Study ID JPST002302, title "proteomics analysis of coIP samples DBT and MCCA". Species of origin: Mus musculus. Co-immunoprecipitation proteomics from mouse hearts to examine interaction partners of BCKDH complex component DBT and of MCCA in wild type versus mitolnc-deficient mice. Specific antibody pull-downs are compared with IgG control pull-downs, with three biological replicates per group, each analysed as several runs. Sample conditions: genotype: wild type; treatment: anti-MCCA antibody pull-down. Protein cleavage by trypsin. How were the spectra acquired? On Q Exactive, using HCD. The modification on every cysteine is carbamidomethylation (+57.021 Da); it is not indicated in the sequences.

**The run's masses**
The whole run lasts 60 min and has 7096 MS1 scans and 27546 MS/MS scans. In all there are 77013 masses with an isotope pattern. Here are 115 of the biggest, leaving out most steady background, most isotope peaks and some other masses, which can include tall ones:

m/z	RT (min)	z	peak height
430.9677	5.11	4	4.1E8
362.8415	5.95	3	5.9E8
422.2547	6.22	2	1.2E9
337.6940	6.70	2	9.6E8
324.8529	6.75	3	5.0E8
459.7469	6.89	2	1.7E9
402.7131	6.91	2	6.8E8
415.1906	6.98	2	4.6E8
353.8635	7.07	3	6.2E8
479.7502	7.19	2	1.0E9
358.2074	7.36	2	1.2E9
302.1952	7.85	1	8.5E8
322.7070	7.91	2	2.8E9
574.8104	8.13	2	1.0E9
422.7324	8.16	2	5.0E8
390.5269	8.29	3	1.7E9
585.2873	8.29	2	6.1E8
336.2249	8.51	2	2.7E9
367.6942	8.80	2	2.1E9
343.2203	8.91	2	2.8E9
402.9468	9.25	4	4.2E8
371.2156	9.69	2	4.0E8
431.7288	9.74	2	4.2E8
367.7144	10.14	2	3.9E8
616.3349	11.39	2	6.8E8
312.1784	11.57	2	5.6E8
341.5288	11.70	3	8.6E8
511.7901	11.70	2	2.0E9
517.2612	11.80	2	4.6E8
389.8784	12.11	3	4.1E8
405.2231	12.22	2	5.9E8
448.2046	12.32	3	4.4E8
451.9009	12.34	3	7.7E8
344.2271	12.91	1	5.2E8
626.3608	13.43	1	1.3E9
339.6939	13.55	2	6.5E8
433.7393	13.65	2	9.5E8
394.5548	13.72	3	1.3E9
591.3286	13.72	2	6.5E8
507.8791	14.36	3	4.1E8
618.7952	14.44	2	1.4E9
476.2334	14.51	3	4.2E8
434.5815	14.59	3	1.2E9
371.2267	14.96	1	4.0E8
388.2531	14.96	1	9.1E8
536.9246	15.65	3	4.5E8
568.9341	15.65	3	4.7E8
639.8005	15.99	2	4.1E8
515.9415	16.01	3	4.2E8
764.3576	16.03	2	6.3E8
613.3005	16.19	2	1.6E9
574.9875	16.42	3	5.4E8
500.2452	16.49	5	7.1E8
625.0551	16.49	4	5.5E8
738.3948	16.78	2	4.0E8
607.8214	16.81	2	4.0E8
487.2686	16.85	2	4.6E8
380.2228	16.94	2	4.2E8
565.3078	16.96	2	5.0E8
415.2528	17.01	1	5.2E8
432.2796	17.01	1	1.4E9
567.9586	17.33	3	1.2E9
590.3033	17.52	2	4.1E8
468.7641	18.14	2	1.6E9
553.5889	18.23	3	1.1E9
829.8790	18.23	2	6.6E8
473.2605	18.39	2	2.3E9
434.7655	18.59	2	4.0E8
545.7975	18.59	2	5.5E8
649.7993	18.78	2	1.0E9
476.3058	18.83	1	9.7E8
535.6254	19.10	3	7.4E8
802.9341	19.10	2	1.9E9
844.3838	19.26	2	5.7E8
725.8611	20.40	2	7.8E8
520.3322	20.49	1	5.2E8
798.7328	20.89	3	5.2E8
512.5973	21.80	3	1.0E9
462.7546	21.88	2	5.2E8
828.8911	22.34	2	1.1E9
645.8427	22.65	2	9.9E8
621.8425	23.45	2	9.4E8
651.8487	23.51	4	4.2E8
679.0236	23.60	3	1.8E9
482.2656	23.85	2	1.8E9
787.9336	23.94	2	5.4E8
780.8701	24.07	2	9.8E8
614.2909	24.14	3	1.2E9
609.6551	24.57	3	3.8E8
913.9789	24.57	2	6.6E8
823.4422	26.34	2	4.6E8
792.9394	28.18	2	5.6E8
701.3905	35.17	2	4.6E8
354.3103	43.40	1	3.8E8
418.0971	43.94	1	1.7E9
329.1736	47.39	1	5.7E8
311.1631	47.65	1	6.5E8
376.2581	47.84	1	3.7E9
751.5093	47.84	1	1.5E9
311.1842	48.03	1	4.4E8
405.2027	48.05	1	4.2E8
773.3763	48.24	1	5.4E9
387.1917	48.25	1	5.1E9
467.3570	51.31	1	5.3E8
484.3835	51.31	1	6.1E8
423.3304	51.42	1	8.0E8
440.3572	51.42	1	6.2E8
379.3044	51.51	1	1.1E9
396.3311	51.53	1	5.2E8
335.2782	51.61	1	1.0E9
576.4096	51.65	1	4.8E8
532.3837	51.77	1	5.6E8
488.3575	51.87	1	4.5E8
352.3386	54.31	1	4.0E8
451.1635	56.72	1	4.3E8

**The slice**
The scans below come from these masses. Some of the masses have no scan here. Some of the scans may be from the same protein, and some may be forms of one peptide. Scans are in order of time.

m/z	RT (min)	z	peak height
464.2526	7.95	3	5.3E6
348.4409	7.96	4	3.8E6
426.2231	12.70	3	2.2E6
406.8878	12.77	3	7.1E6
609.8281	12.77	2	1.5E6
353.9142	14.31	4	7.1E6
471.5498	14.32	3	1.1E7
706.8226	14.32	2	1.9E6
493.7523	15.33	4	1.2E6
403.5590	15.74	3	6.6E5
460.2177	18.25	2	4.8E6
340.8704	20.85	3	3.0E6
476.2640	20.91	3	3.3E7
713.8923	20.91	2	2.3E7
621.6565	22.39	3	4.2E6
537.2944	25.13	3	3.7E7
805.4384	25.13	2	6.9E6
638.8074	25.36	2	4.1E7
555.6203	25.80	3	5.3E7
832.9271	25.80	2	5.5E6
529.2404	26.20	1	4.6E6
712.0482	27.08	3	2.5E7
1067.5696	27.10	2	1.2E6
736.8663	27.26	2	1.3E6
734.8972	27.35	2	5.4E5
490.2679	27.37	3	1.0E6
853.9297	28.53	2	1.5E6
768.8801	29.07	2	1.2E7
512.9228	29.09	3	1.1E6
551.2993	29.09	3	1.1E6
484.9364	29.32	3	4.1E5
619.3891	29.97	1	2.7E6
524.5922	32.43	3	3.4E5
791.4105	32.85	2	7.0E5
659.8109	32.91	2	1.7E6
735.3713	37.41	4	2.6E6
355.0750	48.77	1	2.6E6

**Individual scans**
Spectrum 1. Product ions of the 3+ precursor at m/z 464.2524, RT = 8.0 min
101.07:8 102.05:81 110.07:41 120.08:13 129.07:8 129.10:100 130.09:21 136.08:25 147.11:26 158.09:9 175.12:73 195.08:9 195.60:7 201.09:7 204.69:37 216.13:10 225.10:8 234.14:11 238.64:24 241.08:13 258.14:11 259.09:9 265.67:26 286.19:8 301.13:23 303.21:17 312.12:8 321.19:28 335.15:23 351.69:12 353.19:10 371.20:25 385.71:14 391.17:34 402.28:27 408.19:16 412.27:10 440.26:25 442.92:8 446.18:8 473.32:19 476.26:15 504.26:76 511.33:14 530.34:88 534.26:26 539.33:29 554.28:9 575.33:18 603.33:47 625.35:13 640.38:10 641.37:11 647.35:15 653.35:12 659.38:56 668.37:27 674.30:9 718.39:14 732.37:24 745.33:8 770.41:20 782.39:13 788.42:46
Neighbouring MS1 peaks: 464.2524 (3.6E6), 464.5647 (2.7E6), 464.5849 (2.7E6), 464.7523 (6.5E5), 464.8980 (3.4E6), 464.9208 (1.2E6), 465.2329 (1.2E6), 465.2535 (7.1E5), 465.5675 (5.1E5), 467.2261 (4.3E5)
Best match: RM[+15.9949]SLVEEGAVKR (confidence 0.99)
Fragment annotation:
y5+ 530.34
Imm-E 102.05
b4+ 504.26
y1+ 175.12
y6+ 659.38
b5+ 603.33
y7+ 788.42
b3+ 391.17
b5-CH4SO+ 539.33
y6-H2O++ 321.19
b6-CH4SO+ 668.37
y3+ 402.28
y5++ 265.67
b4-CH4SO+ 440.26
b6+ 732.37
y7-H2O+ 770.41
y4+ 473.32
a5+ 575.33
y2+ 303.21
a4+ 476.26
y7-H2O++ 385.71
internal-EE-H2O 241.08
y6-H2O+ 641.37
internal-EE 259.09
y1-NH3+ 158.09
parent-CH4SO+++ 442.92
y2-NH3+ 286.19
internal-GA-CO 101.07
internal-GA 129.07

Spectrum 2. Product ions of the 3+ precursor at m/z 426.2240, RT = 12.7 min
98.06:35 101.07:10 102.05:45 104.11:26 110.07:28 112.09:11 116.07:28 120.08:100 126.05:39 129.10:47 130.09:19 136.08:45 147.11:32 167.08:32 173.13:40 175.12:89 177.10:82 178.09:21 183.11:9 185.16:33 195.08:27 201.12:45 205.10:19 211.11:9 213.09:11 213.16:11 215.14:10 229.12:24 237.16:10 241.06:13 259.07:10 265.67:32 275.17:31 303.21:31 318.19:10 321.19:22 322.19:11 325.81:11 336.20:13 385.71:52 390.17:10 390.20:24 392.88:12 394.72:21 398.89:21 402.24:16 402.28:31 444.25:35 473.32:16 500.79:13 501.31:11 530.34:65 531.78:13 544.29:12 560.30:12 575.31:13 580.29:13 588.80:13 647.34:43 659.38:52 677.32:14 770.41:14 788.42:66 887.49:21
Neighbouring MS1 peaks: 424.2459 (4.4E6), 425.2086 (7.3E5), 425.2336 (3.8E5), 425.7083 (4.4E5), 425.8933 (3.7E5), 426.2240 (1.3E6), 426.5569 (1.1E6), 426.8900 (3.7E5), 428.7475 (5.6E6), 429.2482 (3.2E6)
Against scan 1, this peptide measures about 114.09 Da lighter. Shared peaks include scan 1's y1+, y2+, y3+, y4+, y5+, y5++, y6+ and y7+. Shifted by that mass: scan 1's b4+ to 390.17 (b3+ here).
Best match: [+42.0106]-M[+15.9949]SLVEEGAVKR (confidence 0.90)
Fragment annotation:
y1+ 175.12
y7+ 788.42
y5+ 530.34
y6+ 659.38
y7-H2O++ 385.71
Imm-E 102.05
y8++ 444.25
y5++ 265.67
y3+ 402.28
y2+ 303.21
y6-H2O++ 321.19
y7++ 394.72
y8+ 887.49
y4+ 473.32
y7-H2O+ 770.41
y9++ 500.79
Imm-R-NH3 112.09
b2-CH4SO+ 213.09
b3+ 390.17
b2-H2O+ 259.07
y4++ 237.16

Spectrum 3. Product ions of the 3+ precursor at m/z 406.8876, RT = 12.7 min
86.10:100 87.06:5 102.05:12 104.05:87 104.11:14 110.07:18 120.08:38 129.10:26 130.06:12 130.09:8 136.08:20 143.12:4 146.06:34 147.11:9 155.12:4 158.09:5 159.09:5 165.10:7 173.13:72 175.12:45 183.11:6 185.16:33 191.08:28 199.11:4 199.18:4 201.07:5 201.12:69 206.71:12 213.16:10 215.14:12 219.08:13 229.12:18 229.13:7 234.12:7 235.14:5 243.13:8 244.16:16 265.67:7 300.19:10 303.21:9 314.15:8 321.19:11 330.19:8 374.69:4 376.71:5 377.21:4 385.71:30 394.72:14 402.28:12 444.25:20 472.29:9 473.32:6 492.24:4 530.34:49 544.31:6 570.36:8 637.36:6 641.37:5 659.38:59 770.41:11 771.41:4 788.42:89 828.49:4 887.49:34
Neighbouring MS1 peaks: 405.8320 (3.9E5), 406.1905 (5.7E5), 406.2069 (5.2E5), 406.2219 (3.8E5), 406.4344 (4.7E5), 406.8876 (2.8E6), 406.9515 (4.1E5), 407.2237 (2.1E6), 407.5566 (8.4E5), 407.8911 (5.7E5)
Against scan 2, the neutral mass is about 58.01 Da lighter. The peaks in common include that scan's y4+, y5+, y5++, y6+, y7+, y7++, y8+ and y8++.
Best match: MSLVEEGAVKR (confidence 0.99)
Fragment annotation:
Imm-L/I 86.10
y7+ 788.42
Imm-M 104.05
internal-SL-CO 173.13
internal-SL 201.12
y6+ 659.38
y5+ 530.34
y1+ 175.12
y8+ 887.49
internal-LV-CO 185.16
y7-H2O++ 385.71
a2+ 191.08
y8++ 444.25
internal-VE 229.12
y7++ 394.72
b2+ 219.08
y3+ 402.28
Imm-E 102.05
y7-H2O+ 770.41
y6-H2O++ 321.19
internal-LV 213.16
internal-SLV 300.19
y2+ 303.21
y6++ 330.19
b3-H2O+ 314.15
y5++ 265.67
y10++ 544.31
y4+ 473.32
internal-SL-H2O 183.11
b2-H2O+ 201.07
y6-H2O+ 641.37
y1-NH3+ 158.09

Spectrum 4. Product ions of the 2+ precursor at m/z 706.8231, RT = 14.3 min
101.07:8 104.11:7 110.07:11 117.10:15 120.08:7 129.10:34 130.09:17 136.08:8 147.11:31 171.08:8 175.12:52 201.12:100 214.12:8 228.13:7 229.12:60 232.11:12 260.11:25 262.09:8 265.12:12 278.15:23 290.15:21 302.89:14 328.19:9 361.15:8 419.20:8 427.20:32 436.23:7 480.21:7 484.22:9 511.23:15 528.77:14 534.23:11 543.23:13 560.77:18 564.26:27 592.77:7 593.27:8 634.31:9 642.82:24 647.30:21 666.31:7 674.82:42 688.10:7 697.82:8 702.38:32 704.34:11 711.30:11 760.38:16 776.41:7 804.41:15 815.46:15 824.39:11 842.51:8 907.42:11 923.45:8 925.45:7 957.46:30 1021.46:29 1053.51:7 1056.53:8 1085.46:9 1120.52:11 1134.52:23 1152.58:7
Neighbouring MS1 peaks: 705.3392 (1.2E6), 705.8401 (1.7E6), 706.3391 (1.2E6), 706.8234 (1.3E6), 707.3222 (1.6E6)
Best match: DIVNM[+15.9949]LM[+15.9949]HHDR (confidence 0.99)
Fragment annotation:
a2+ 201.12
b2+ 229.12
y1+ 175.12
parent-CH4SO++ 674.82
y3+ 427.20
y8-CH4SO+ 1021.46
y4+ 564.26
y2+ 290.15
y5-CH4SO+ 647.30
y9-CH4SO++ 560.77
y6-CH4SO+ 760.38
y8-CH4SO++ 511.23
y8++ 543.23
y9-CH4SO+ 1120.52
y7-CH4SO+ 907.42
y5+ 711.30
y8-H2O++ 534.23
Imm-H 110.07
y6+ 824.39
b3+ 328.19
y8+ 1085.46
y9++ M+1 593.27
internal-VNM[+15.9949] 361.15
y9++ 592.77

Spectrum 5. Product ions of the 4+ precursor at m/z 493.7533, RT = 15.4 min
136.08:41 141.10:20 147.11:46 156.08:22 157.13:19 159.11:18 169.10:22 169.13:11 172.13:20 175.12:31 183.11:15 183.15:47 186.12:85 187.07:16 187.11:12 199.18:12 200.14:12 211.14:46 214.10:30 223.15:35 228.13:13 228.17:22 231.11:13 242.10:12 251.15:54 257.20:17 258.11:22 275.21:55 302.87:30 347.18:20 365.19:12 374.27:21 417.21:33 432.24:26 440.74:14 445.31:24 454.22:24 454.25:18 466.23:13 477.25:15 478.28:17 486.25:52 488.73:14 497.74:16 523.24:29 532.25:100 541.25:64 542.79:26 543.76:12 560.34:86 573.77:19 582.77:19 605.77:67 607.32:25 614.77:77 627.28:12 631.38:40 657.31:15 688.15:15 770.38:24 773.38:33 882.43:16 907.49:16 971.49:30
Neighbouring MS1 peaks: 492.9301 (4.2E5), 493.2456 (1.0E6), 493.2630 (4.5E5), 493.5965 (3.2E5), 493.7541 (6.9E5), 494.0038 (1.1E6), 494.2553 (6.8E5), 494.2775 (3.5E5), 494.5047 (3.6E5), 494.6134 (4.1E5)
Best match: HLNLEYHSSM[+15.9949]IADAVKK (confidence 0.99)
Fragment annotation:
b9-H2O++ 532.25
y5+ 560.34
b10++ 614.77
b10-H2O++ 605.77
b9++ 541.25
y2+ 275.21
b2+ 251.15
y1+ 147.11
Imm-Y 136.08
y6+ 631.38
a2+ 223.15
b5+ 607.32
b7++ 454.22
b6+ 770.38
y4+ 445.31
internal-VK 228.17
internal-ADA 258.11
y3+ 374.27
b3-H2O+ 347.18
b4+ 478.28
y2-H2O+ 257.20
b8++ 497.74
internal-AD 187.07
b8-H2O++ 488.73
internal-LN 228.13
b3+ 365.19
internal-LN-CO 200.14

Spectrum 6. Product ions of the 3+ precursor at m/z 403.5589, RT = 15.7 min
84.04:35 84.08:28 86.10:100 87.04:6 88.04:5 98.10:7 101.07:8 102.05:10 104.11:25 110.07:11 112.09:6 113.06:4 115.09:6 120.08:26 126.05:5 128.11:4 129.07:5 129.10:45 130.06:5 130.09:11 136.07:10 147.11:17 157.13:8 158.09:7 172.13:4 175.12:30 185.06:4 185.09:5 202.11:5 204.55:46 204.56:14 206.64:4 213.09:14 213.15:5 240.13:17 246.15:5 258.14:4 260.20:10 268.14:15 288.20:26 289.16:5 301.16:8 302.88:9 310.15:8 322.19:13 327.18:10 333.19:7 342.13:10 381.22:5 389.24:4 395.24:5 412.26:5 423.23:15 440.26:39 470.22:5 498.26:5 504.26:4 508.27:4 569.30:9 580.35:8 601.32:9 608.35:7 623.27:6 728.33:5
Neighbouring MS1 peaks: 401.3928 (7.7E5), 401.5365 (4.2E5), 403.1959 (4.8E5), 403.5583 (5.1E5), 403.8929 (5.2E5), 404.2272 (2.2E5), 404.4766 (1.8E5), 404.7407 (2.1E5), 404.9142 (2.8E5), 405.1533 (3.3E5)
Best match: [+42.0106]-QRLPAPDEKI (confidence 0.85) / something unlisted (confidence 0.15)
Fragment annotation:
Imm-L/I 86.10
b3+ 440.26
Imm-E-H2O 84.04
Imm-K-NH3 84.08
b3-NH3+ 423.23
internal-PDE 342.13
Imm-E 102.05
b2+ 327.18
y2+ 260.20
y5+ 601.32
a5+ 580.35
y5++ 301.16
b2-NH3+ 310.15
Imm-Q 101.07
b5+ 608.35
Imm-R-NH3 112.09
Imm-D 88.04
internal-PDEK 470.22
a3+ 412.26
y3+ 389.24
y4+ 504.26

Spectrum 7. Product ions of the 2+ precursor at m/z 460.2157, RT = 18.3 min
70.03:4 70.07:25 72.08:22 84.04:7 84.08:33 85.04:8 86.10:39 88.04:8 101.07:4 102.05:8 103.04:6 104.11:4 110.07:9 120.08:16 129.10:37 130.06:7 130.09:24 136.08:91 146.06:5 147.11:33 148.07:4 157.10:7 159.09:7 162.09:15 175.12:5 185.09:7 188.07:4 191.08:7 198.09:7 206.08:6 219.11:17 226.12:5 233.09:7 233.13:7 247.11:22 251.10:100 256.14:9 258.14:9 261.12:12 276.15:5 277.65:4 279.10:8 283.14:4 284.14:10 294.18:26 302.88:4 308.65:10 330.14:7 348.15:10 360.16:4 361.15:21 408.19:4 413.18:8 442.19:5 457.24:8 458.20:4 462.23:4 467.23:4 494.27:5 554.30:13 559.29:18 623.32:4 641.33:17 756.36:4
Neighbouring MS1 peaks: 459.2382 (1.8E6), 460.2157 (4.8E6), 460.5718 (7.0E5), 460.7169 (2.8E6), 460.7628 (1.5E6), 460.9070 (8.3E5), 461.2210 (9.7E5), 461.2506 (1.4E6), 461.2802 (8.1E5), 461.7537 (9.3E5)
Best match: [+26.0157]-YGNPWEK (confidence 0.65) / DYSPYFK (confidence 0.25)
Different peptides fit this precursor.
Fragment annotation for the first candidate:
Imm-Y 136.08
y1-H2O+ 129.10
y1+ 147.11
Imm-K-NH3 84.08
Imm-P 70.07
y1-NH3+ 130.09
b2+ 247.11
b3+ 361.15
y4+ 559.29
a2+ 219.11
a1+ 162.09
y2-H2O+ 258.14
internal-PWE 413.18
Imm-E 102.05
Imm-W 159.09
Imm-E-H2O 84.04
y2+ 276.15
b4+ 458.20
y3+ 462.23

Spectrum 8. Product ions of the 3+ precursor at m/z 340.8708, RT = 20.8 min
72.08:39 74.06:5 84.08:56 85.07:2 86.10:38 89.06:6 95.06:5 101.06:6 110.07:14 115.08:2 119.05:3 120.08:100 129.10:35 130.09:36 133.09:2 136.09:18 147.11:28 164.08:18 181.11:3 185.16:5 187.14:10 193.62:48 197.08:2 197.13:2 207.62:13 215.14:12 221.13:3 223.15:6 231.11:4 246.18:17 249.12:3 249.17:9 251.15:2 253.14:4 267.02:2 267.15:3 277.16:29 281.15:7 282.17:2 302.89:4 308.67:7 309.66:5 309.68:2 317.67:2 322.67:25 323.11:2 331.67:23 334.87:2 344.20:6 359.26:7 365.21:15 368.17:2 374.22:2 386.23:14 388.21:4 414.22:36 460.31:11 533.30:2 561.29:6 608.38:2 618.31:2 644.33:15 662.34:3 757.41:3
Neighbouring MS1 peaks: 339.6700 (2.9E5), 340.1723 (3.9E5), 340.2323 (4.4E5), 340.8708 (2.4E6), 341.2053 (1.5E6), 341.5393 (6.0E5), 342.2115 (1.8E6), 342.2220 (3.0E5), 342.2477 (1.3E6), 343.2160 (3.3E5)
Best match: [+26.0157]-HLHFTLVK (confidence 0.85) / something unlisted (confidence 0.15)
Fragment annotation:
Imm-F 120.08
Imm-K-NH3 84.08
Imm-V 72.08
Imm-L/I 86.10
y1-NH3+ 130.09
b3+ 414.22
y1-H2O+ 129.10
b2+ 277.16
y1+ 147.11
b5-H2O++ 322.67
b5++ 331.67
b1+ 164.08
a1+ 136.09
y2+ 246.18
b5-H2O+ 644.33
a3+ 386.23
Imm-H 110.07
b3++ 207.62
internal-TL 215.14
y4+ 460.31
internal-TL-CO 187.14
a2+ 249.17
y3+ 359.26
b4++ 281.15
b4+ 561.29
internal-LH-CO 223.15
y1++ 74.06
internal-FT-H2O 231.11
b6++ 388.21
internal-FT 249.12
b5+ 662.34
internal-FT-CO 221.13
b6-H2O+ 757.41
parent-H2O+++ 334.87
internal-TL-H2O 197.13
internal-LH 251.15
a4+ 533.30

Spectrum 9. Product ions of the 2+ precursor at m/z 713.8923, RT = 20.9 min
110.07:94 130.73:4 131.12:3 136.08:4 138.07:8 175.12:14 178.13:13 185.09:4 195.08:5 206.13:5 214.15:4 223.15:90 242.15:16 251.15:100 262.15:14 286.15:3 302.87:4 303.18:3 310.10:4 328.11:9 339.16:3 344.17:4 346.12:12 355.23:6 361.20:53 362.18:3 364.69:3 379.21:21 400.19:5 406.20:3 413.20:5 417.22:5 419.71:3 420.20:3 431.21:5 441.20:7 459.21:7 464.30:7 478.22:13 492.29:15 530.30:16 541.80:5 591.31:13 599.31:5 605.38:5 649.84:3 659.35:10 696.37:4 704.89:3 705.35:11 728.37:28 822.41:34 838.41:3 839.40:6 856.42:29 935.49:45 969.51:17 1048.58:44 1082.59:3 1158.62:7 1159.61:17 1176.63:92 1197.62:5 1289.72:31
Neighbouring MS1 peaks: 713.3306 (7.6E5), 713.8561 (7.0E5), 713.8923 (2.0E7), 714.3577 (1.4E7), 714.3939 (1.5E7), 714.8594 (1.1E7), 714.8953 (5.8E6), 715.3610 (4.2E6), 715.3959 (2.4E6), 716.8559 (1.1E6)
Best match: HLQIIYEINQR (confidence 0.99)
Fragment annotation:
b2+ 251.15
Imm-H 110.07
y9+ 1176.63
a2+ 223.15
b3-H2O+ 361.20
y7+ 935.49
y8+ 1048.58
y6+ 822.41
y10+ 1289.72
b3+ 379.21
y9-NH3+ 1159.61
y4+ 530.30
internal-LQ 242.15
b4+ 492.29
y1+ 175.12
y5+ 659.35
y9-H2O+ 1158.62
a4+ 464.30
internal-LQI 355.23
b5+ 605.38
y3-NH3+ 400.19
y3+ 417.22
Imm-Y 136.08
internal-LQ-CO 214.15
y2-NH3+ 286.15
parent-H2O++ 704.89
internal-IYE 406.20
y2+ 303.18
b3-NH3+ 362.18
Probably co-isolated: ETDLLQHLSESR (2+), giving y2+ 262.15, b3+ 346.12, b4+ 459.21, y4+ 478.22, y5+ 591.31, y6+ 728.37, y7+ 856.42, y8+ 969.51, y9+ 1082.59, y10+ 1197.62

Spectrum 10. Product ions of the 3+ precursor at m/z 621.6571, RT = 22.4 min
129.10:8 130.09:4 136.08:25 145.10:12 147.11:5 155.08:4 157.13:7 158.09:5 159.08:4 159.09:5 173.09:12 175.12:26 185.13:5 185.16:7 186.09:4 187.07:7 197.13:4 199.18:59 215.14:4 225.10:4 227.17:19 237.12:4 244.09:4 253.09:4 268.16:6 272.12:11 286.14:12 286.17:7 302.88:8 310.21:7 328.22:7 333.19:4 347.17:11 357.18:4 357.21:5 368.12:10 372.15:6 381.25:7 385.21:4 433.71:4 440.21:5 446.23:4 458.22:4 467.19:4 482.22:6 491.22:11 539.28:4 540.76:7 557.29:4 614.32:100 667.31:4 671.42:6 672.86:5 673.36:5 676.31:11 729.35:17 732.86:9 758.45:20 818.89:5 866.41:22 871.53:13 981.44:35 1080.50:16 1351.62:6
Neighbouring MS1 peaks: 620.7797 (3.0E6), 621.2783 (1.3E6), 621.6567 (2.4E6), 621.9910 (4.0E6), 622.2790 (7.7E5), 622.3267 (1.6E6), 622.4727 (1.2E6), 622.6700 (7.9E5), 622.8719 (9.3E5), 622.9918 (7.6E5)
Best match: LITAIGDVVN[+0.9840]HDPAVGDR (confidence 0.99)
Fragment annotation:
y6+ 614.32
a2+ 199.18
y9+ 981.44
y1+ 175.12
y8+ 866.41
b2+ 227.17
y7+ 729.35
y10+ 1080.50
internal-IGD 286.14
internal-TA 173.09
internal-TA-CO 145.10
y9++ 491.22
internal-GDV 272.12
y13++ 676.31
y3+ 347.17
internal-N[+0.9840]HD 368.12
y14++ 732.86
internal-ITA 286.17
y10++ 540.76
internal-AI-CO 157.13
b4-H2O+ 381.25
b3+ 328.22
b3-H2O+ 310.21
y9-H2O++ 482.22
y13+ 1351.62
internal-PAV 268.16
internal-PAVGD 440.21
y16++ 818.89
y1-NH3+ 158.09
internal-AI 185.13
internal-IT-H2O 197.13
internal-N[+0.9840]H 253.09
internal-AIGD 357.18
internal-IT 215.14
y8++ 433.71
internal-N[+0.9840]H-CO 225.10
internal-IGDV 385.21
y13-H2O++ 667.31
internal-VN[+0.9840]HD 467.19
y4+ 446.23
internal-TA-H2O 155.08

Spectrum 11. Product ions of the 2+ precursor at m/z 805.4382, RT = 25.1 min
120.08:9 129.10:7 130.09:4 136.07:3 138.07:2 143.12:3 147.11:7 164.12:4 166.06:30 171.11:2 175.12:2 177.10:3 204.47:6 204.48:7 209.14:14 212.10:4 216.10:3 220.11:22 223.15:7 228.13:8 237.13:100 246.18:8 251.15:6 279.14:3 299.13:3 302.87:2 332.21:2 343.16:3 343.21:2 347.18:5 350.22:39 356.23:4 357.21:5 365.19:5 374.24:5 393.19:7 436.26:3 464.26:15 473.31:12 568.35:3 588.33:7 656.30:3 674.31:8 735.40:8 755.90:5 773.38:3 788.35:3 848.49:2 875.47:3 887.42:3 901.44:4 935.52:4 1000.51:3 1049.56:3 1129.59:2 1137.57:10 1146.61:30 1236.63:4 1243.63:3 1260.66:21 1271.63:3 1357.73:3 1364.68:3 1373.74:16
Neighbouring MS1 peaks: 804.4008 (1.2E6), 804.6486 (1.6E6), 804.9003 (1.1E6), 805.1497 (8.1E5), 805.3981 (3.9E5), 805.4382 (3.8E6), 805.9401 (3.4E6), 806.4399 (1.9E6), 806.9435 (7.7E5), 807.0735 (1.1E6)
Best match: VHINPNSLFDVQVK (confidence 0.99)
Fragment annotation:
b2+ 237.13
b3+ 350.22
y10+ 1146.61
y11+ 1260.66
y12+ 1373.74
b4+ 464.26
a2+ 209.14
y4+ 473.31
b10+ 1137.57
Imm-F 120.08
y6+ 735.40
y2+ 246.18
internal-IN 228.13
internal-PNSLFD 674.31
internal-HI-CO 223.15
y1-H2O+ 129.10
y1+ 147.11
y5+ 588.33
internal-HI 251.15
y3-NH3+ 357.21
y13++ 755.90
y3+ 374.24
internal-HIN 365.19
y8+ 935.52
b11+ 1236.63
y1-NH3+ 130.09
internal-NP 212.10
y3-H2O+ 356.23
y11-NH3+ 1243.63
a4+ 436.26
b8+ 875.47
y9+ 1049.56
internal-PNS 299.13
internal-DVQ 343.16
y7+ 848.49
b3-H2O+ 332.21
y10-NH3+ 1129.59

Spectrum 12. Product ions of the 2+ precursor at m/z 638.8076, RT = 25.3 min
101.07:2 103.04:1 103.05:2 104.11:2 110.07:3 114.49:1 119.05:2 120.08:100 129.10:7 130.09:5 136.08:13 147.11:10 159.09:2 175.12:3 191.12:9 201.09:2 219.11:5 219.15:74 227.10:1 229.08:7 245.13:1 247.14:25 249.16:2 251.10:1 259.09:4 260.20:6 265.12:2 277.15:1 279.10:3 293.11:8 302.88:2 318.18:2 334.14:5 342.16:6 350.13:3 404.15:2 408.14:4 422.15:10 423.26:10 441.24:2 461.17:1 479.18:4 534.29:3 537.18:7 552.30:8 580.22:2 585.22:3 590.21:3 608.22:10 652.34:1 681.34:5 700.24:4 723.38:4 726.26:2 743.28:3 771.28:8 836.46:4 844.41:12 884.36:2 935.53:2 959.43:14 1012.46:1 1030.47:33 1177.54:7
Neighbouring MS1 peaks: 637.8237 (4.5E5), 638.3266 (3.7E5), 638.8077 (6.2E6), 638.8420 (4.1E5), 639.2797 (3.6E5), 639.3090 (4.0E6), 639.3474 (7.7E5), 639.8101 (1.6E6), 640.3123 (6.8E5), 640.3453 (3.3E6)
Best match: VFADYEEYIK (confidence 0.99)
Fragment annotation:
Imm-F 120.08
a2+ 219.15
y8+ 1030.47
b2+ 247.14
y7+ 959.43
Imm-Y 136.08
y6+ 844.41
y1+ 147.11
internal-YEE 422.15
y3+ 423.26
internal-FA-CO 191.12
y4+ 552.30
internal-YE 293.11
y9+ 1177.54
y1-H2O+ 129.10
internal-DYEE 537.18
y2+ 260.20
y5+ 681.34
y1-NH3+ 130.09
internal-FAD 334.14
internal-FA 219.11
internal-EE 259.09
internal-ADYE 479.18
internal-DYE 408.14
internal-ADY 350.13
internal-YEEY 585.22
y4-H2O+ 534.29
internal-DY 279.10
b3+ 318.18
internal-YEE-H2O 404.15
internal-YI-CO 249.16
internal-YE-CO 265.12
internal-DY-CO 251.10
internal-YI 277.15
y8-H2O+ 1012.46

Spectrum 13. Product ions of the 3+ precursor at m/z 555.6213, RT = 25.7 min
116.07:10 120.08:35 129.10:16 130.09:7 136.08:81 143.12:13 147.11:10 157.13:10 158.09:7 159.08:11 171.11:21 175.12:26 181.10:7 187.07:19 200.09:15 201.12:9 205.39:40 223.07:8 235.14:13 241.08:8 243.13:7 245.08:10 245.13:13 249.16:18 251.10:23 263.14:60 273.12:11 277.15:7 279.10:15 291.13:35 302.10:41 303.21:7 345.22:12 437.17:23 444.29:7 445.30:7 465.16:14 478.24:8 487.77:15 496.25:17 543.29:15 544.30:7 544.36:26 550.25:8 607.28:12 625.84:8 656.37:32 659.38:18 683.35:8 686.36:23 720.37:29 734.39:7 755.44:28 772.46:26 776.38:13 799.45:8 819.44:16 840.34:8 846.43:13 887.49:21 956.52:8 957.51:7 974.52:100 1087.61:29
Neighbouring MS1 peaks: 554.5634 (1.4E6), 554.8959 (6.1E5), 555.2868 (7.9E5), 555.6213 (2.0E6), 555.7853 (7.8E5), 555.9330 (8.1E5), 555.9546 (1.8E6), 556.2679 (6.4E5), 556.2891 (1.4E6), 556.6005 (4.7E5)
Best match: IGEDYISDLDQLRK (confidence 0.99)
Fragment annotation:
y8+ 974.52
Imm-Y 136.08
internal-GED 302.10
y9+ 1087.61
y6-NH3+ 755.44
y4+ 544.36
y6+ 772.46
b2+ 171.11
y7+ 887.49
y5+ 659.38
y1-H2O+ 129.10
y8++ 487.77
internal-GEDY 465.16
y13++ 776.38
a2+ 143.12
y1+ 147.11
y8-H2O+ 956.52
y11++ 683.35
y10++ 625.84
y9++ 544.30
y2+ 303.21
y1-NH3+ 130.09

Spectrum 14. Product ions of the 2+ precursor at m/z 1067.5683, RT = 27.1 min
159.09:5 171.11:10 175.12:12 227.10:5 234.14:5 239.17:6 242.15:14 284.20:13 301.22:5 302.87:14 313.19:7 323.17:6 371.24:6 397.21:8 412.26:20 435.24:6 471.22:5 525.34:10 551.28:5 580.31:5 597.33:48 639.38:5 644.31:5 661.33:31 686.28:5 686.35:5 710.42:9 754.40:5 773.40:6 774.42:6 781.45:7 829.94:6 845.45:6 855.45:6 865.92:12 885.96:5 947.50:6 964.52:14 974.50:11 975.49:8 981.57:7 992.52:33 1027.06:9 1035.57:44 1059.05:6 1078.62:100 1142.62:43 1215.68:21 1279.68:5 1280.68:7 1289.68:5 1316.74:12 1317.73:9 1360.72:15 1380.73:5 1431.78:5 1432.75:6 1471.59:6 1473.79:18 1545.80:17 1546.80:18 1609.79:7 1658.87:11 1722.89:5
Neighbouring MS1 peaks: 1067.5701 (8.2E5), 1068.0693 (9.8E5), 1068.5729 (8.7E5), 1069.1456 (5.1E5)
Best match: VAIQLNDTHPSLAIPELM[+15.9949]R (confidence 0.99)
Fragment annotation:
y10-CH4SO+ 1078.62
y5-CH4SO+ 597.33
parent-CH4SO++ 1035.57
y10+ 1142.62
b9+ 992.52
y5+ 661.33
y11-CH4SO+ 1215.68
b4+ 412.26
y14-CH4SO+ M+1 1546.80
b14+ 1473.79
y14-CH4SO+ 1545.80
b13+ 1360.72
a9+ 964.52
b3+ 284.20
y1+ 175.12
b9-H2O+ 974.50
b2+ 171.11
b5+ 525.34
y6-CH4SO+ 710.42
b9-NH3+ 975.49
y7-CH4SO+ 781.45
internal-AIQ 313.19
y14+ 1609.79
y11+ M+1 1280.68
y9-CH4SO+ 981.57
y3-CH4SO+ 371.24
y6+ 774.42
y3+ 435.24
y7+ 845.45
b8+ 855.45
parent-NH3++ 1059.05
y5-NH3+ 644.31
internal-QLND 471.22
b7+ 754.40
y11+ 1279.68
b12+ 1289.68
b6+ 639.38
y15+ 1722.89
y12+ 1380.73

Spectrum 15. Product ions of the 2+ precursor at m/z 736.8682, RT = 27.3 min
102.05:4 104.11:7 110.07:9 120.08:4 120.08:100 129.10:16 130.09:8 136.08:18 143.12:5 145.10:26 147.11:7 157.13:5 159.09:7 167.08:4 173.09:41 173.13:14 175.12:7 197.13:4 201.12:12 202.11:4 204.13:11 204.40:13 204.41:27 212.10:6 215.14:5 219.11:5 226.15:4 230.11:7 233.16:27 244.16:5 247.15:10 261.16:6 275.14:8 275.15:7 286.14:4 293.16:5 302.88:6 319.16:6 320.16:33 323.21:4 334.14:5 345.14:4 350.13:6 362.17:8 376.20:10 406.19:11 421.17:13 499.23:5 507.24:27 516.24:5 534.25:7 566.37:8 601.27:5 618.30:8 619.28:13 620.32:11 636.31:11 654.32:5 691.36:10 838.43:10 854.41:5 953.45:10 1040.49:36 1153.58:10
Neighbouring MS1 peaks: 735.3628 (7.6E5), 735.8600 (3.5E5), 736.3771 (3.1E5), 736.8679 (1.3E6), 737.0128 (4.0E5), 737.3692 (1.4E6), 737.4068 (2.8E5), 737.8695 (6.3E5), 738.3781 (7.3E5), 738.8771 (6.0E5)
Best match: TAFISDFAITSDGK (confidence 0.99)
Fragment annotation:
Imm-F 120.08
b2+ 173.09
y10+ 1040.49
b3+ 320.16
y5+ 507.24
internal-FI-CO 233.16
a2+ 145.10
y1-H2O+ 129.10
internal-IS-CO 173.13
internal-SDFA 421.17
internal-IS 201.12
y4+ 406.19
y6+ 620.32
y2+ 204.13
y8+ 838.43
y7+ 691.36
y11+ 1153.58
y9+ 953.45
y1-NH3+ 130.09
y1+ 147.11
internal-SDF 350.13
y3+ 319.16
internal-FI 261.16
internal-IT 215.14
internal-AF 219.11
internal-DFA 334.14
internal-IT-H2O 197.13

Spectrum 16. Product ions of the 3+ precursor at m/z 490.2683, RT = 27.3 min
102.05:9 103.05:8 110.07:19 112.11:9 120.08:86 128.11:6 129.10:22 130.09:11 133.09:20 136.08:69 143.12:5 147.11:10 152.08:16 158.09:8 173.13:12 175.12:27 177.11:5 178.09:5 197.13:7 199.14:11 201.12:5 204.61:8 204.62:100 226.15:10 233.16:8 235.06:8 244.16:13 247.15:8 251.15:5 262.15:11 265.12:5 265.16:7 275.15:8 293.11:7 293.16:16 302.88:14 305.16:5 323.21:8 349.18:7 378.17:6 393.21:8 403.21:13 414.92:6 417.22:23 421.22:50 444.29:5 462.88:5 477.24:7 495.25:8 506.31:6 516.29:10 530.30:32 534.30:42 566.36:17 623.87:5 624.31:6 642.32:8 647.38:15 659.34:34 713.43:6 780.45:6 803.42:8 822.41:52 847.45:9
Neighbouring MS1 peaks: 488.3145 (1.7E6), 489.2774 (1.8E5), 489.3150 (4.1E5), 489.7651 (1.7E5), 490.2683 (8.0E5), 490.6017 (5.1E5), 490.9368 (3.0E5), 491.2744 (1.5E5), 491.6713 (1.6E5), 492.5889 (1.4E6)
Against scan 9, the neutral mass is about 42.01 Da heavier. Shared peaks include scan 9's y1+, y3+, y4+, y5+ and y6+. Moved by the same mass: scan 9's b2+ to 293.16, b3+ to 421.22, b4+ to 534.30, b5+ to 647.38.
Best match: [+42.0106]-HLQIIYEINQR (confidence 0.85) / something unlisted (confidence 0.15)
Fragment annotation:
Imm-Y 136.08
y6+ 822.41
b3+ 421.22
b4+ 534.30
y5+ 659.34
y4+ 530.30
y1+ 175.12
y3+ 417.22
Imm-H 110.07
a1+ 152.08
b2+ 293.16
b5+ 647.38
b3-H2O+ 403.21
b4-H2O+ 516.29
Imm-E 102.05
y1-NH3+ 158.09
y5-NH3+ 642.32
b2-H2O+ 275.15
internal-YE 293.11
a2+ 265.16
a4+ 506.31
internal-YE-CO 265.12

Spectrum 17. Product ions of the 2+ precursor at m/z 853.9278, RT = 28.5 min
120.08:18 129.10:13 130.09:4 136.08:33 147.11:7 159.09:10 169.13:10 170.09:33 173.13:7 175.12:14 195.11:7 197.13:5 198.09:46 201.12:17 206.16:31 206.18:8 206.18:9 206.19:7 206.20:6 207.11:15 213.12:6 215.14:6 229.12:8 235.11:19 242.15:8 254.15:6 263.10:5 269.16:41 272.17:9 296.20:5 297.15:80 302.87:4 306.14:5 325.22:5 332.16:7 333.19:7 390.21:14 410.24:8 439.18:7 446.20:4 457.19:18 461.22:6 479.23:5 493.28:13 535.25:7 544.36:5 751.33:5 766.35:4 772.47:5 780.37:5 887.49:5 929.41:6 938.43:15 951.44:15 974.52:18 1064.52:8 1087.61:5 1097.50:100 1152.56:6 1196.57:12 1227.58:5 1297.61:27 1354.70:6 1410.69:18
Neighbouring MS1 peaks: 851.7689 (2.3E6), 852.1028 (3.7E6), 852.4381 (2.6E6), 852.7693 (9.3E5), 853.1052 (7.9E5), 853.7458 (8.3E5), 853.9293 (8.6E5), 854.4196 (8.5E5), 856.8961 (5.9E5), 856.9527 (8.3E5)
Best match: [+42.0106]-IGEDYISDLDQLRK (confidence 0.35) / something unlisted (confidence 0.65)
Fragment annotation:
Imm-Y 136.08
y8+ 974.52
b4+ 457.19
y1-H2O+ 129.10
y1+ 147.11
b2-H2O+ 195.11
b4-H2O+ 439.18
b2+ 213.12
y4+ 544.36
y6+ 772.47
y9+ 1087.61
y7+ 887.49
y1-NH3+ 130.09

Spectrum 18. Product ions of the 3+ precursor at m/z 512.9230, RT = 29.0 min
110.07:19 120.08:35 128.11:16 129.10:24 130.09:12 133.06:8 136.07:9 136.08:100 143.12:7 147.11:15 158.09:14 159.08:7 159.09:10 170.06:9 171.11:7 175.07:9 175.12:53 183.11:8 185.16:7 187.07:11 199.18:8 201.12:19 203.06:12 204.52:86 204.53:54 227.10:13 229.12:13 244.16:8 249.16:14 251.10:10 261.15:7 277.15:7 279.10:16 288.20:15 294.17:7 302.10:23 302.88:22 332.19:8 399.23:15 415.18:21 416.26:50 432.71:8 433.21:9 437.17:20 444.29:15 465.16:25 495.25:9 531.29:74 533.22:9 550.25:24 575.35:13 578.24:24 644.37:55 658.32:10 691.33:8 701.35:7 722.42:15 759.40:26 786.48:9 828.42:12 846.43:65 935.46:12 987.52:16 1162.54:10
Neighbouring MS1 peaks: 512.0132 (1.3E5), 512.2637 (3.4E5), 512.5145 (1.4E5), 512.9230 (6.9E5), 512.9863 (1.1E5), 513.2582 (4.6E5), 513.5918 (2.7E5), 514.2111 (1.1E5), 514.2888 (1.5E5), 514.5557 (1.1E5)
Against scan 13, this peptide measures about 128.09 Da lighter. The peaks in common include that scan's b2+. Moved by the same mass: that scan's y2+ to 175.12 (y1+ here), y4+ to 416.26 (y3+ here), y5+ to 531.29 (y4+ here), y6+ to 644.37 (y5+ here), y7+ to 759.40 (y6+ here).
Best match: IGEDYISDLDQLR (confidence 0.99)
Fragment annotation:
Imm-Y 136.08
y4+ 531.29
y7+ 846.43
y5+ 644.37
y1+ 175.12
y3+ 416.26
y6+ 759.40
internal-GEDY 465.16
a5+ 550.25
b5+ 578.24
internal-GED 302.10
b4+ 415.18
internal-IS 201.12
internal-DY 279.10
y3-NH3+ 399.23
y2+ 288.20
y1-NH3+ 158.09
internal-YI-CO 249.16
internal-DL 229.12
internal-SD 203.06
y7-H2O+ 828.42
internal-GE 187.07
internal-DY-CO 251.10
internal-SD-CO 175.07
internal-IS-H2O 183.11
b6+ 691.33
internal-GE-CO 159.08
internal-YI 277.15
b2+ 171.11
a2+ 143.12
Probably co-isolated: RHPYFYAPELLYYANK (4+), giving y1+ 147.11, y2+ 261.15, b2+ 294.17, y3+ 332.19, y4+ 495.25, y5+ 658.32, b5+ 701.35, b7+ 935.46

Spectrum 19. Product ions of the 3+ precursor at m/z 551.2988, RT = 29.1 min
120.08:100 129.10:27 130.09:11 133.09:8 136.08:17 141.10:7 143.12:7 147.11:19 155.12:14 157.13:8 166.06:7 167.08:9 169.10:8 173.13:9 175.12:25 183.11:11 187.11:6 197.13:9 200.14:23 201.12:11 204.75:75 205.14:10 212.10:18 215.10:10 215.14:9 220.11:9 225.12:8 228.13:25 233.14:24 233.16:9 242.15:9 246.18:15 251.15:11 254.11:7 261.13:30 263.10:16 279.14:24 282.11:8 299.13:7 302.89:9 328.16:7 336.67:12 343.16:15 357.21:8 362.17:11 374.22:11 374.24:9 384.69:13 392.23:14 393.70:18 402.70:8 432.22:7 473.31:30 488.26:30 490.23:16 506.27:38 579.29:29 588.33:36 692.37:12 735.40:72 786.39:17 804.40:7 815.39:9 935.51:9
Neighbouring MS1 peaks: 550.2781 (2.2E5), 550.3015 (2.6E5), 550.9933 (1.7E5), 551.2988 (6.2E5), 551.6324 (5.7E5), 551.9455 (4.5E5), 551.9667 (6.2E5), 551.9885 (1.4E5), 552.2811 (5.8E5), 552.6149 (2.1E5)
Compared with scan 11, this peptide measures about 42.01 Da heavier. Recurring here: that scan's y1+, y2+, y3+, y4+, y5+, y6+ and y8+. Shifted by that mass: scan 11's b2+ to 279.14, b3+ to 392.23, b4+ to 506.27.
Best match: [+42.0106]-VHINPNSLFDVQVK (confidence 0.85) / something unlisted (confidence 0.15)
Fragment annotation:
Imm-F 120.08
y6+ 735.40
b4+ 506.27
y5+ 588.33
b4-H2O+ 488.26
y4+ 473.31
b2-H2O+ 261.13
y1-H2O+ 129.10
internal-IN 228.13
b2+ 279.14
internal-IN-CO 200.14
y1+ 147.11
b7-H2O++ 393.70
internal-NP 212.10
b7-H2O+ 786.39
internal-FDVQ 490.23
internal-FD 263.10
internal-DVQ 343.16
y2+ 246.18
b3+ 392.23
y1-NH3+ 130.09
internal-SL-H2O 183.11
internal-FDV 362.17
internal-SL 201.12
b3-H2O+ 374.22
a2+ 251.15
internal-DV 215.10
y8+ 935.51
internal-SL-CO 173.13
y3+ 374.24
y3-NH3+ 357.21
b7++ 402.70
internal-PNS 299.13
b7+ 804.40
internal-DV-CO 187.11

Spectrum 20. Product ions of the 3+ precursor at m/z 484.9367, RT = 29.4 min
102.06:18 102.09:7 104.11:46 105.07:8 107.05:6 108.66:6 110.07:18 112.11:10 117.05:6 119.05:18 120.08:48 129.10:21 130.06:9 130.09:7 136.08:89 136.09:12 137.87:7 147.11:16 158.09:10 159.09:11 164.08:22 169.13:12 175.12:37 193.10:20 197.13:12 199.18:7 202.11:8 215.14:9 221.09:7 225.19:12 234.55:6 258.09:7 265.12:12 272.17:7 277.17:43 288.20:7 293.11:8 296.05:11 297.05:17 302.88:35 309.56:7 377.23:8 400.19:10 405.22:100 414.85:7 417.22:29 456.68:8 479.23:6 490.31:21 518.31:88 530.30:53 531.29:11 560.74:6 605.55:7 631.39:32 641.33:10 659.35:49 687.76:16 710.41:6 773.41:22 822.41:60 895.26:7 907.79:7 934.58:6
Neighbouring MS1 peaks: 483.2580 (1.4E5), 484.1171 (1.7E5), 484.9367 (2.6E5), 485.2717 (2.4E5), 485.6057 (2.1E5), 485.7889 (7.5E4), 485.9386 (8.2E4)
Compared with scan 9, the neutral mass is about 26.02 Da heavier. Shared peaks include scan 9's y1+, y3+, y4+, y5+ and y6+. Moved by the same mass: that scan's b2+ to 277.17, b3+ to 405.22, b4+ to 518.31, b5+ to 631.39.
Best match: [+26.0157]-HLQIIYEINQR (confidence 0.85) / something unlisted (confidence 0.15)
Fragment annotation:
b3+ 405.22
Imm-Y 136.08
b4+ 518.31
y6+ 822.41
y4+ 530.30
y5+ 659.35
b2+ 277.17
y1+ 175.12
b5+ 631.39
y3+ 417.22
b1+ 164.08
a4+ 490.31
Imm-H 110.07
Imm-E 102.06
internal-YE-CO 265.12
a1+ 136.09
y5-H2O+ 641.33
y3-NH3+ 400.19
y1-NH3+ 158.09
internal-YE 293.11
a3+ 377.23

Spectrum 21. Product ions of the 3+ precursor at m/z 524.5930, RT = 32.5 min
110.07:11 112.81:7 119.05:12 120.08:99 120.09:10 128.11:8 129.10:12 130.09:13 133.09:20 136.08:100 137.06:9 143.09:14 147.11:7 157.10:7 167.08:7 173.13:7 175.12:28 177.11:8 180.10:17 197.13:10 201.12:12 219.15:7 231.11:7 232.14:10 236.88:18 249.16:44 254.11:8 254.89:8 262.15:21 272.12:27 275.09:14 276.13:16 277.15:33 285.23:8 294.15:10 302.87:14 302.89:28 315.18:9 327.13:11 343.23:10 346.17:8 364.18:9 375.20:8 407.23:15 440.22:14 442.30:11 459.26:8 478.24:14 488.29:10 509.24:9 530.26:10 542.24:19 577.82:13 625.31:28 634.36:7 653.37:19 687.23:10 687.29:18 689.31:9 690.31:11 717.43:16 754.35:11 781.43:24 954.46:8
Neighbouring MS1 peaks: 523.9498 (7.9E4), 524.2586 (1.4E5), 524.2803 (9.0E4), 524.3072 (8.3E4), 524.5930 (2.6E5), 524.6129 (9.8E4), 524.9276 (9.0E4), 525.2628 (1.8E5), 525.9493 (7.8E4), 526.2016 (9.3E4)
Best match: IYYLSLEFYM[+15.9949]GR with an M+1 precursor (confidence 0.75) / something unlisted (confidence 0.25)
Fragment annotation:
Imm-Y 136.08
Imm-F 120.08
a2+ 249.16
b2+ 277.15
y1+ 175.12
y5-CH4SO+ 625.31
y4+ 542.24
b3+ 440.22
y4-CH4SO+ 478.24
y5+ M+1 690.31
y6-CH4SO+ 754.35
y2+ 232.14
y5+ 689.31
y3-CH4SO+ 315.18
internal-YLS 364.18
y8-CH4SO+ 954.46
internal-YLS-H2O 346.17

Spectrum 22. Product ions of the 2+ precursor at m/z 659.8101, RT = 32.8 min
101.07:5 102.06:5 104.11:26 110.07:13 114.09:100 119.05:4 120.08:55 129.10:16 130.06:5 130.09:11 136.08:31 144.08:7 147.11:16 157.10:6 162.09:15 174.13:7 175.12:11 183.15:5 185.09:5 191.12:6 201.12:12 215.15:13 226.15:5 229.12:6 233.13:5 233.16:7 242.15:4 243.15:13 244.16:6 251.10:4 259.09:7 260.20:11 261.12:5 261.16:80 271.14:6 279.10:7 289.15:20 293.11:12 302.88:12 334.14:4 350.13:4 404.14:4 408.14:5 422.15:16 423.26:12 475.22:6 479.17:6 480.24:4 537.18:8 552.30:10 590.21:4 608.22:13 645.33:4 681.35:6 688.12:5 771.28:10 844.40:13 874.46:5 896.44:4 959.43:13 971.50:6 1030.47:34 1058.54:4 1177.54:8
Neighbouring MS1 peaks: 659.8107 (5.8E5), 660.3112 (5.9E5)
Against scan 12, the neutral mass is about 42.01 Da heavier. Recurring here: scan 12's y2+, y3+, y4+, y5+, y6+, y7+, y8+ and y9+. Shifted by that mass: scan 12's b2+ to 289.15.
Best match: [+42.0106]-VFADYEEYIK (confidence 0.85) / something unlisted (confidence 0.15)
Fragment annotation:
a1+ 114.09
a2+ 261.16
Imm-F 120.08
y8+ 1030.47
Imm-Y 136.08
b2+ 289.15
y1-H2O+ 129.10
y1+ 147.11
internal-YEE 422.15
y6+ 844.40
y7+ 959.43
internal-YE 293.11
y3+ 423.26
y1-NH3+ 130.09
y2+ 260.20
y4+ 552.30
y9+ 1177.54
internal-DYEE 537.18
internal-EE 259.09
internal-DY 279.10
b2-H2O+ 271.14
y5+ 681.35
b4+ 475.22
internal-ADYE 479.17
internal-DYE 408.14
Imm-E 102.06
internal-YEE-H2O 404.14
internal-DY-CO 251.10
internal-FAD 334.14
internal-ADY 350.13

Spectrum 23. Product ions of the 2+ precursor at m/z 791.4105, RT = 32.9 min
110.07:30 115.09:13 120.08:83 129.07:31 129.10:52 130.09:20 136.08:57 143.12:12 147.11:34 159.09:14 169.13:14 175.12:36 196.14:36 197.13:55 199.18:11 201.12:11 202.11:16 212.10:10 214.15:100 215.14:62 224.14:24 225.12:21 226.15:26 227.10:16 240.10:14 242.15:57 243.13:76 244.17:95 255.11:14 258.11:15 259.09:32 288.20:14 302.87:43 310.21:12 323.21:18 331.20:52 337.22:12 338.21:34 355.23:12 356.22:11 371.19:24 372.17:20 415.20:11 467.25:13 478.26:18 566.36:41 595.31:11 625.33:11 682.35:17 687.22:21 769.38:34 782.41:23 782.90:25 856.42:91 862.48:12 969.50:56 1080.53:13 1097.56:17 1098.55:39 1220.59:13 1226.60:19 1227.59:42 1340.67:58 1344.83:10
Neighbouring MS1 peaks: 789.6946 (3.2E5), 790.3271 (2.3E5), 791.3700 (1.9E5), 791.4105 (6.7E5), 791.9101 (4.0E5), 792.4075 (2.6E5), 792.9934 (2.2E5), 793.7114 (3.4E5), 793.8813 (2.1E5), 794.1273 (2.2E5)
Best match: QIIEQ[+0.9840]LSSGFFSPK (confidence 0.95)
Fragment annotation:
a2+ 214.15
y2+ 244.17
y8+ 856.42
Imm-F 120.08
internal-IE 243.13
internal-IE-CO 215.14
y12+ 1340.67
b2+ 242.15
y9+ 969.50
y1-H2O+ 129.10
y3+ 331.20
y11+ 1227.59
y10+ 1098.55
b3-NH3+ 338.21
y1+ 147.11
y7+ 769.38
internal-EQ[+0.9840] 259.09
y2-H2O+ 226.15
parent-H2O++ M+1 782.90
b2-H2O+ 224.14
parent-H2O++ 782.41
b2-NH3+ 225.12
internal-IEQ[+0.9840] 372.17
y1-NH3+ 130.09
y4+ 478.26
y6+ 682.35
b4-NH3+ 467.25
y10-H2O+ 1080.53
b3+ 355.23
b3-H2O+ 337.22
internal-IIE 356.22
internal-LS 201.12
b5-H2O+ 595.31
y5+ 625.33

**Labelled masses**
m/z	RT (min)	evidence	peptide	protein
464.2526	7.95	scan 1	RM[+15.9949]SLVEEGAVKR	Pygm
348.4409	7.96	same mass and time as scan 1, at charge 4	RM[+15.9949]SLVEEGAVKR	Pygm
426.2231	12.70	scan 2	[+42.0106]-M[+15.9949]SLVEEGAVKR	Pygm
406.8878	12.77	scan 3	MSLVEEGAVKR	Pygm
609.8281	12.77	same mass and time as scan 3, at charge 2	MSLVEEGAVKR	Pygm
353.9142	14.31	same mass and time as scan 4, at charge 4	DIVNM[+15.9949]LM[+15.9949]HHDR	Pygm
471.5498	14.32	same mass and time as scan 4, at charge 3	DIVNM[+15.9949]LM[+15.9949]HHDR	Pygm
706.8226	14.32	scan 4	DIVNM[+15.9949]LM[+15.9949]HHDR	Pygm
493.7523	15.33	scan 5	HLNLEYHSSM[+15.9949]IADAVKK	Idh3b
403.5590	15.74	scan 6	[+42.0106]-QRLPAPDEKI	Pygm
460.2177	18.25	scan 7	[+26.0157]-YGNPWEK (uncertain)	Pygm (or a close relative), if the peptide is right
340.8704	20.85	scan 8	[+26.0157]-HLHFTLVK	Pygm (or a close relative)
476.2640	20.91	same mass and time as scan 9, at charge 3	HLQIIYEINQR	Pygm
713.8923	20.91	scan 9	HLQIIYEINQR	Pygm
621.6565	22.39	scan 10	LITAIGDVVN[+0.9840]HDPAVGDR	Pygm
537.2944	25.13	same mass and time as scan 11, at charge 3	VHINPNSLFDVQVK	Pygm
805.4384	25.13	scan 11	VHINPNSLFDVQVK	Pygm
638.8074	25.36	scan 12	VFADYEEYIK	Pygm
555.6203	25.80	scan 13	IGEDYISDLDQLRK	Pygm
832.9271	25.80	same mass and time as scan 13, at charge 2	IGEDYISDLDQLRK	Pygm
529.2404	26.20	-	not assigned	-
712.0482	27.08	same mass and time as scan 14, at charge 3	VAIQLNDTHPSLAIPELM[+15.9949]R	Pygm
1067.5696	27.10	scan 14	VAIQLNDTHPSLAIPELM[+15.9949]R	Pygm
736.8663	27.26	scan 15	TAFISDFAITSDGK	Itih1
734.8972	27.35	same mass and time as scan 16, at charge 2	[+42.0106]-HLQIIYEINQR	Pygm
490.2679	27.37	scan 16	[+42.0106]-HLQIIYEINQR	Pygm
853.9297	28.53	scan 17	[+42.0106]-IGEDYISDLDQLRK (only a guess)	Pygm, if the peptide is right
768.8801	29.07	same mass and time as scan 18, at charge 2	IGEDYISDLDQLR	Pygm
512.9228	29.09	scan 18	IGEDYISDLDQLR	Pygm
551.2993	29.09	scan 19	[+42.0106]-VHINPNSLFDVQVK	Pygm
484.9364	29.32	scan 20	[+26.0157]-HLQIIYEINQR	Pygm
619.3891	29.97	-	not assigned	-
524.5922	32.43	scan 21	IYYLSLEFYM[+15.9949]GR with an M+1 precursor (uncertain)	Pygm (or a close relative), if the peptide is right
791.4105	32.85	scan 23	QIIEQ[+0.9840]LSSGFFSPK	Pygm
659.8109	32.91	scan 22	[+42.0106]-VFADYEEYIK	Pygm
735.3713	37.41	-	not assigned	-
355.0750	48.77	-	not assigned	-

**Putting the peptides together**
- Scans 1, 2, 3, 4, 6, 8, 9, 10, 11, 12, 13, 14, 16, 18, 19, 20, 22 and 23: 13 peptides of Glycogen phosphorylase, muscle form (Pygm, Q9WUB3). These scans cover residues 35-42, 334-352, 400-410, 428-439, 508-521, 556-569, 623-640, 741-754, 761-771, 774-783 and 833-842 of its 842 residues. 1 of the peptides could also come from a close relative. Scans 7, 17 and 21 may belong here too.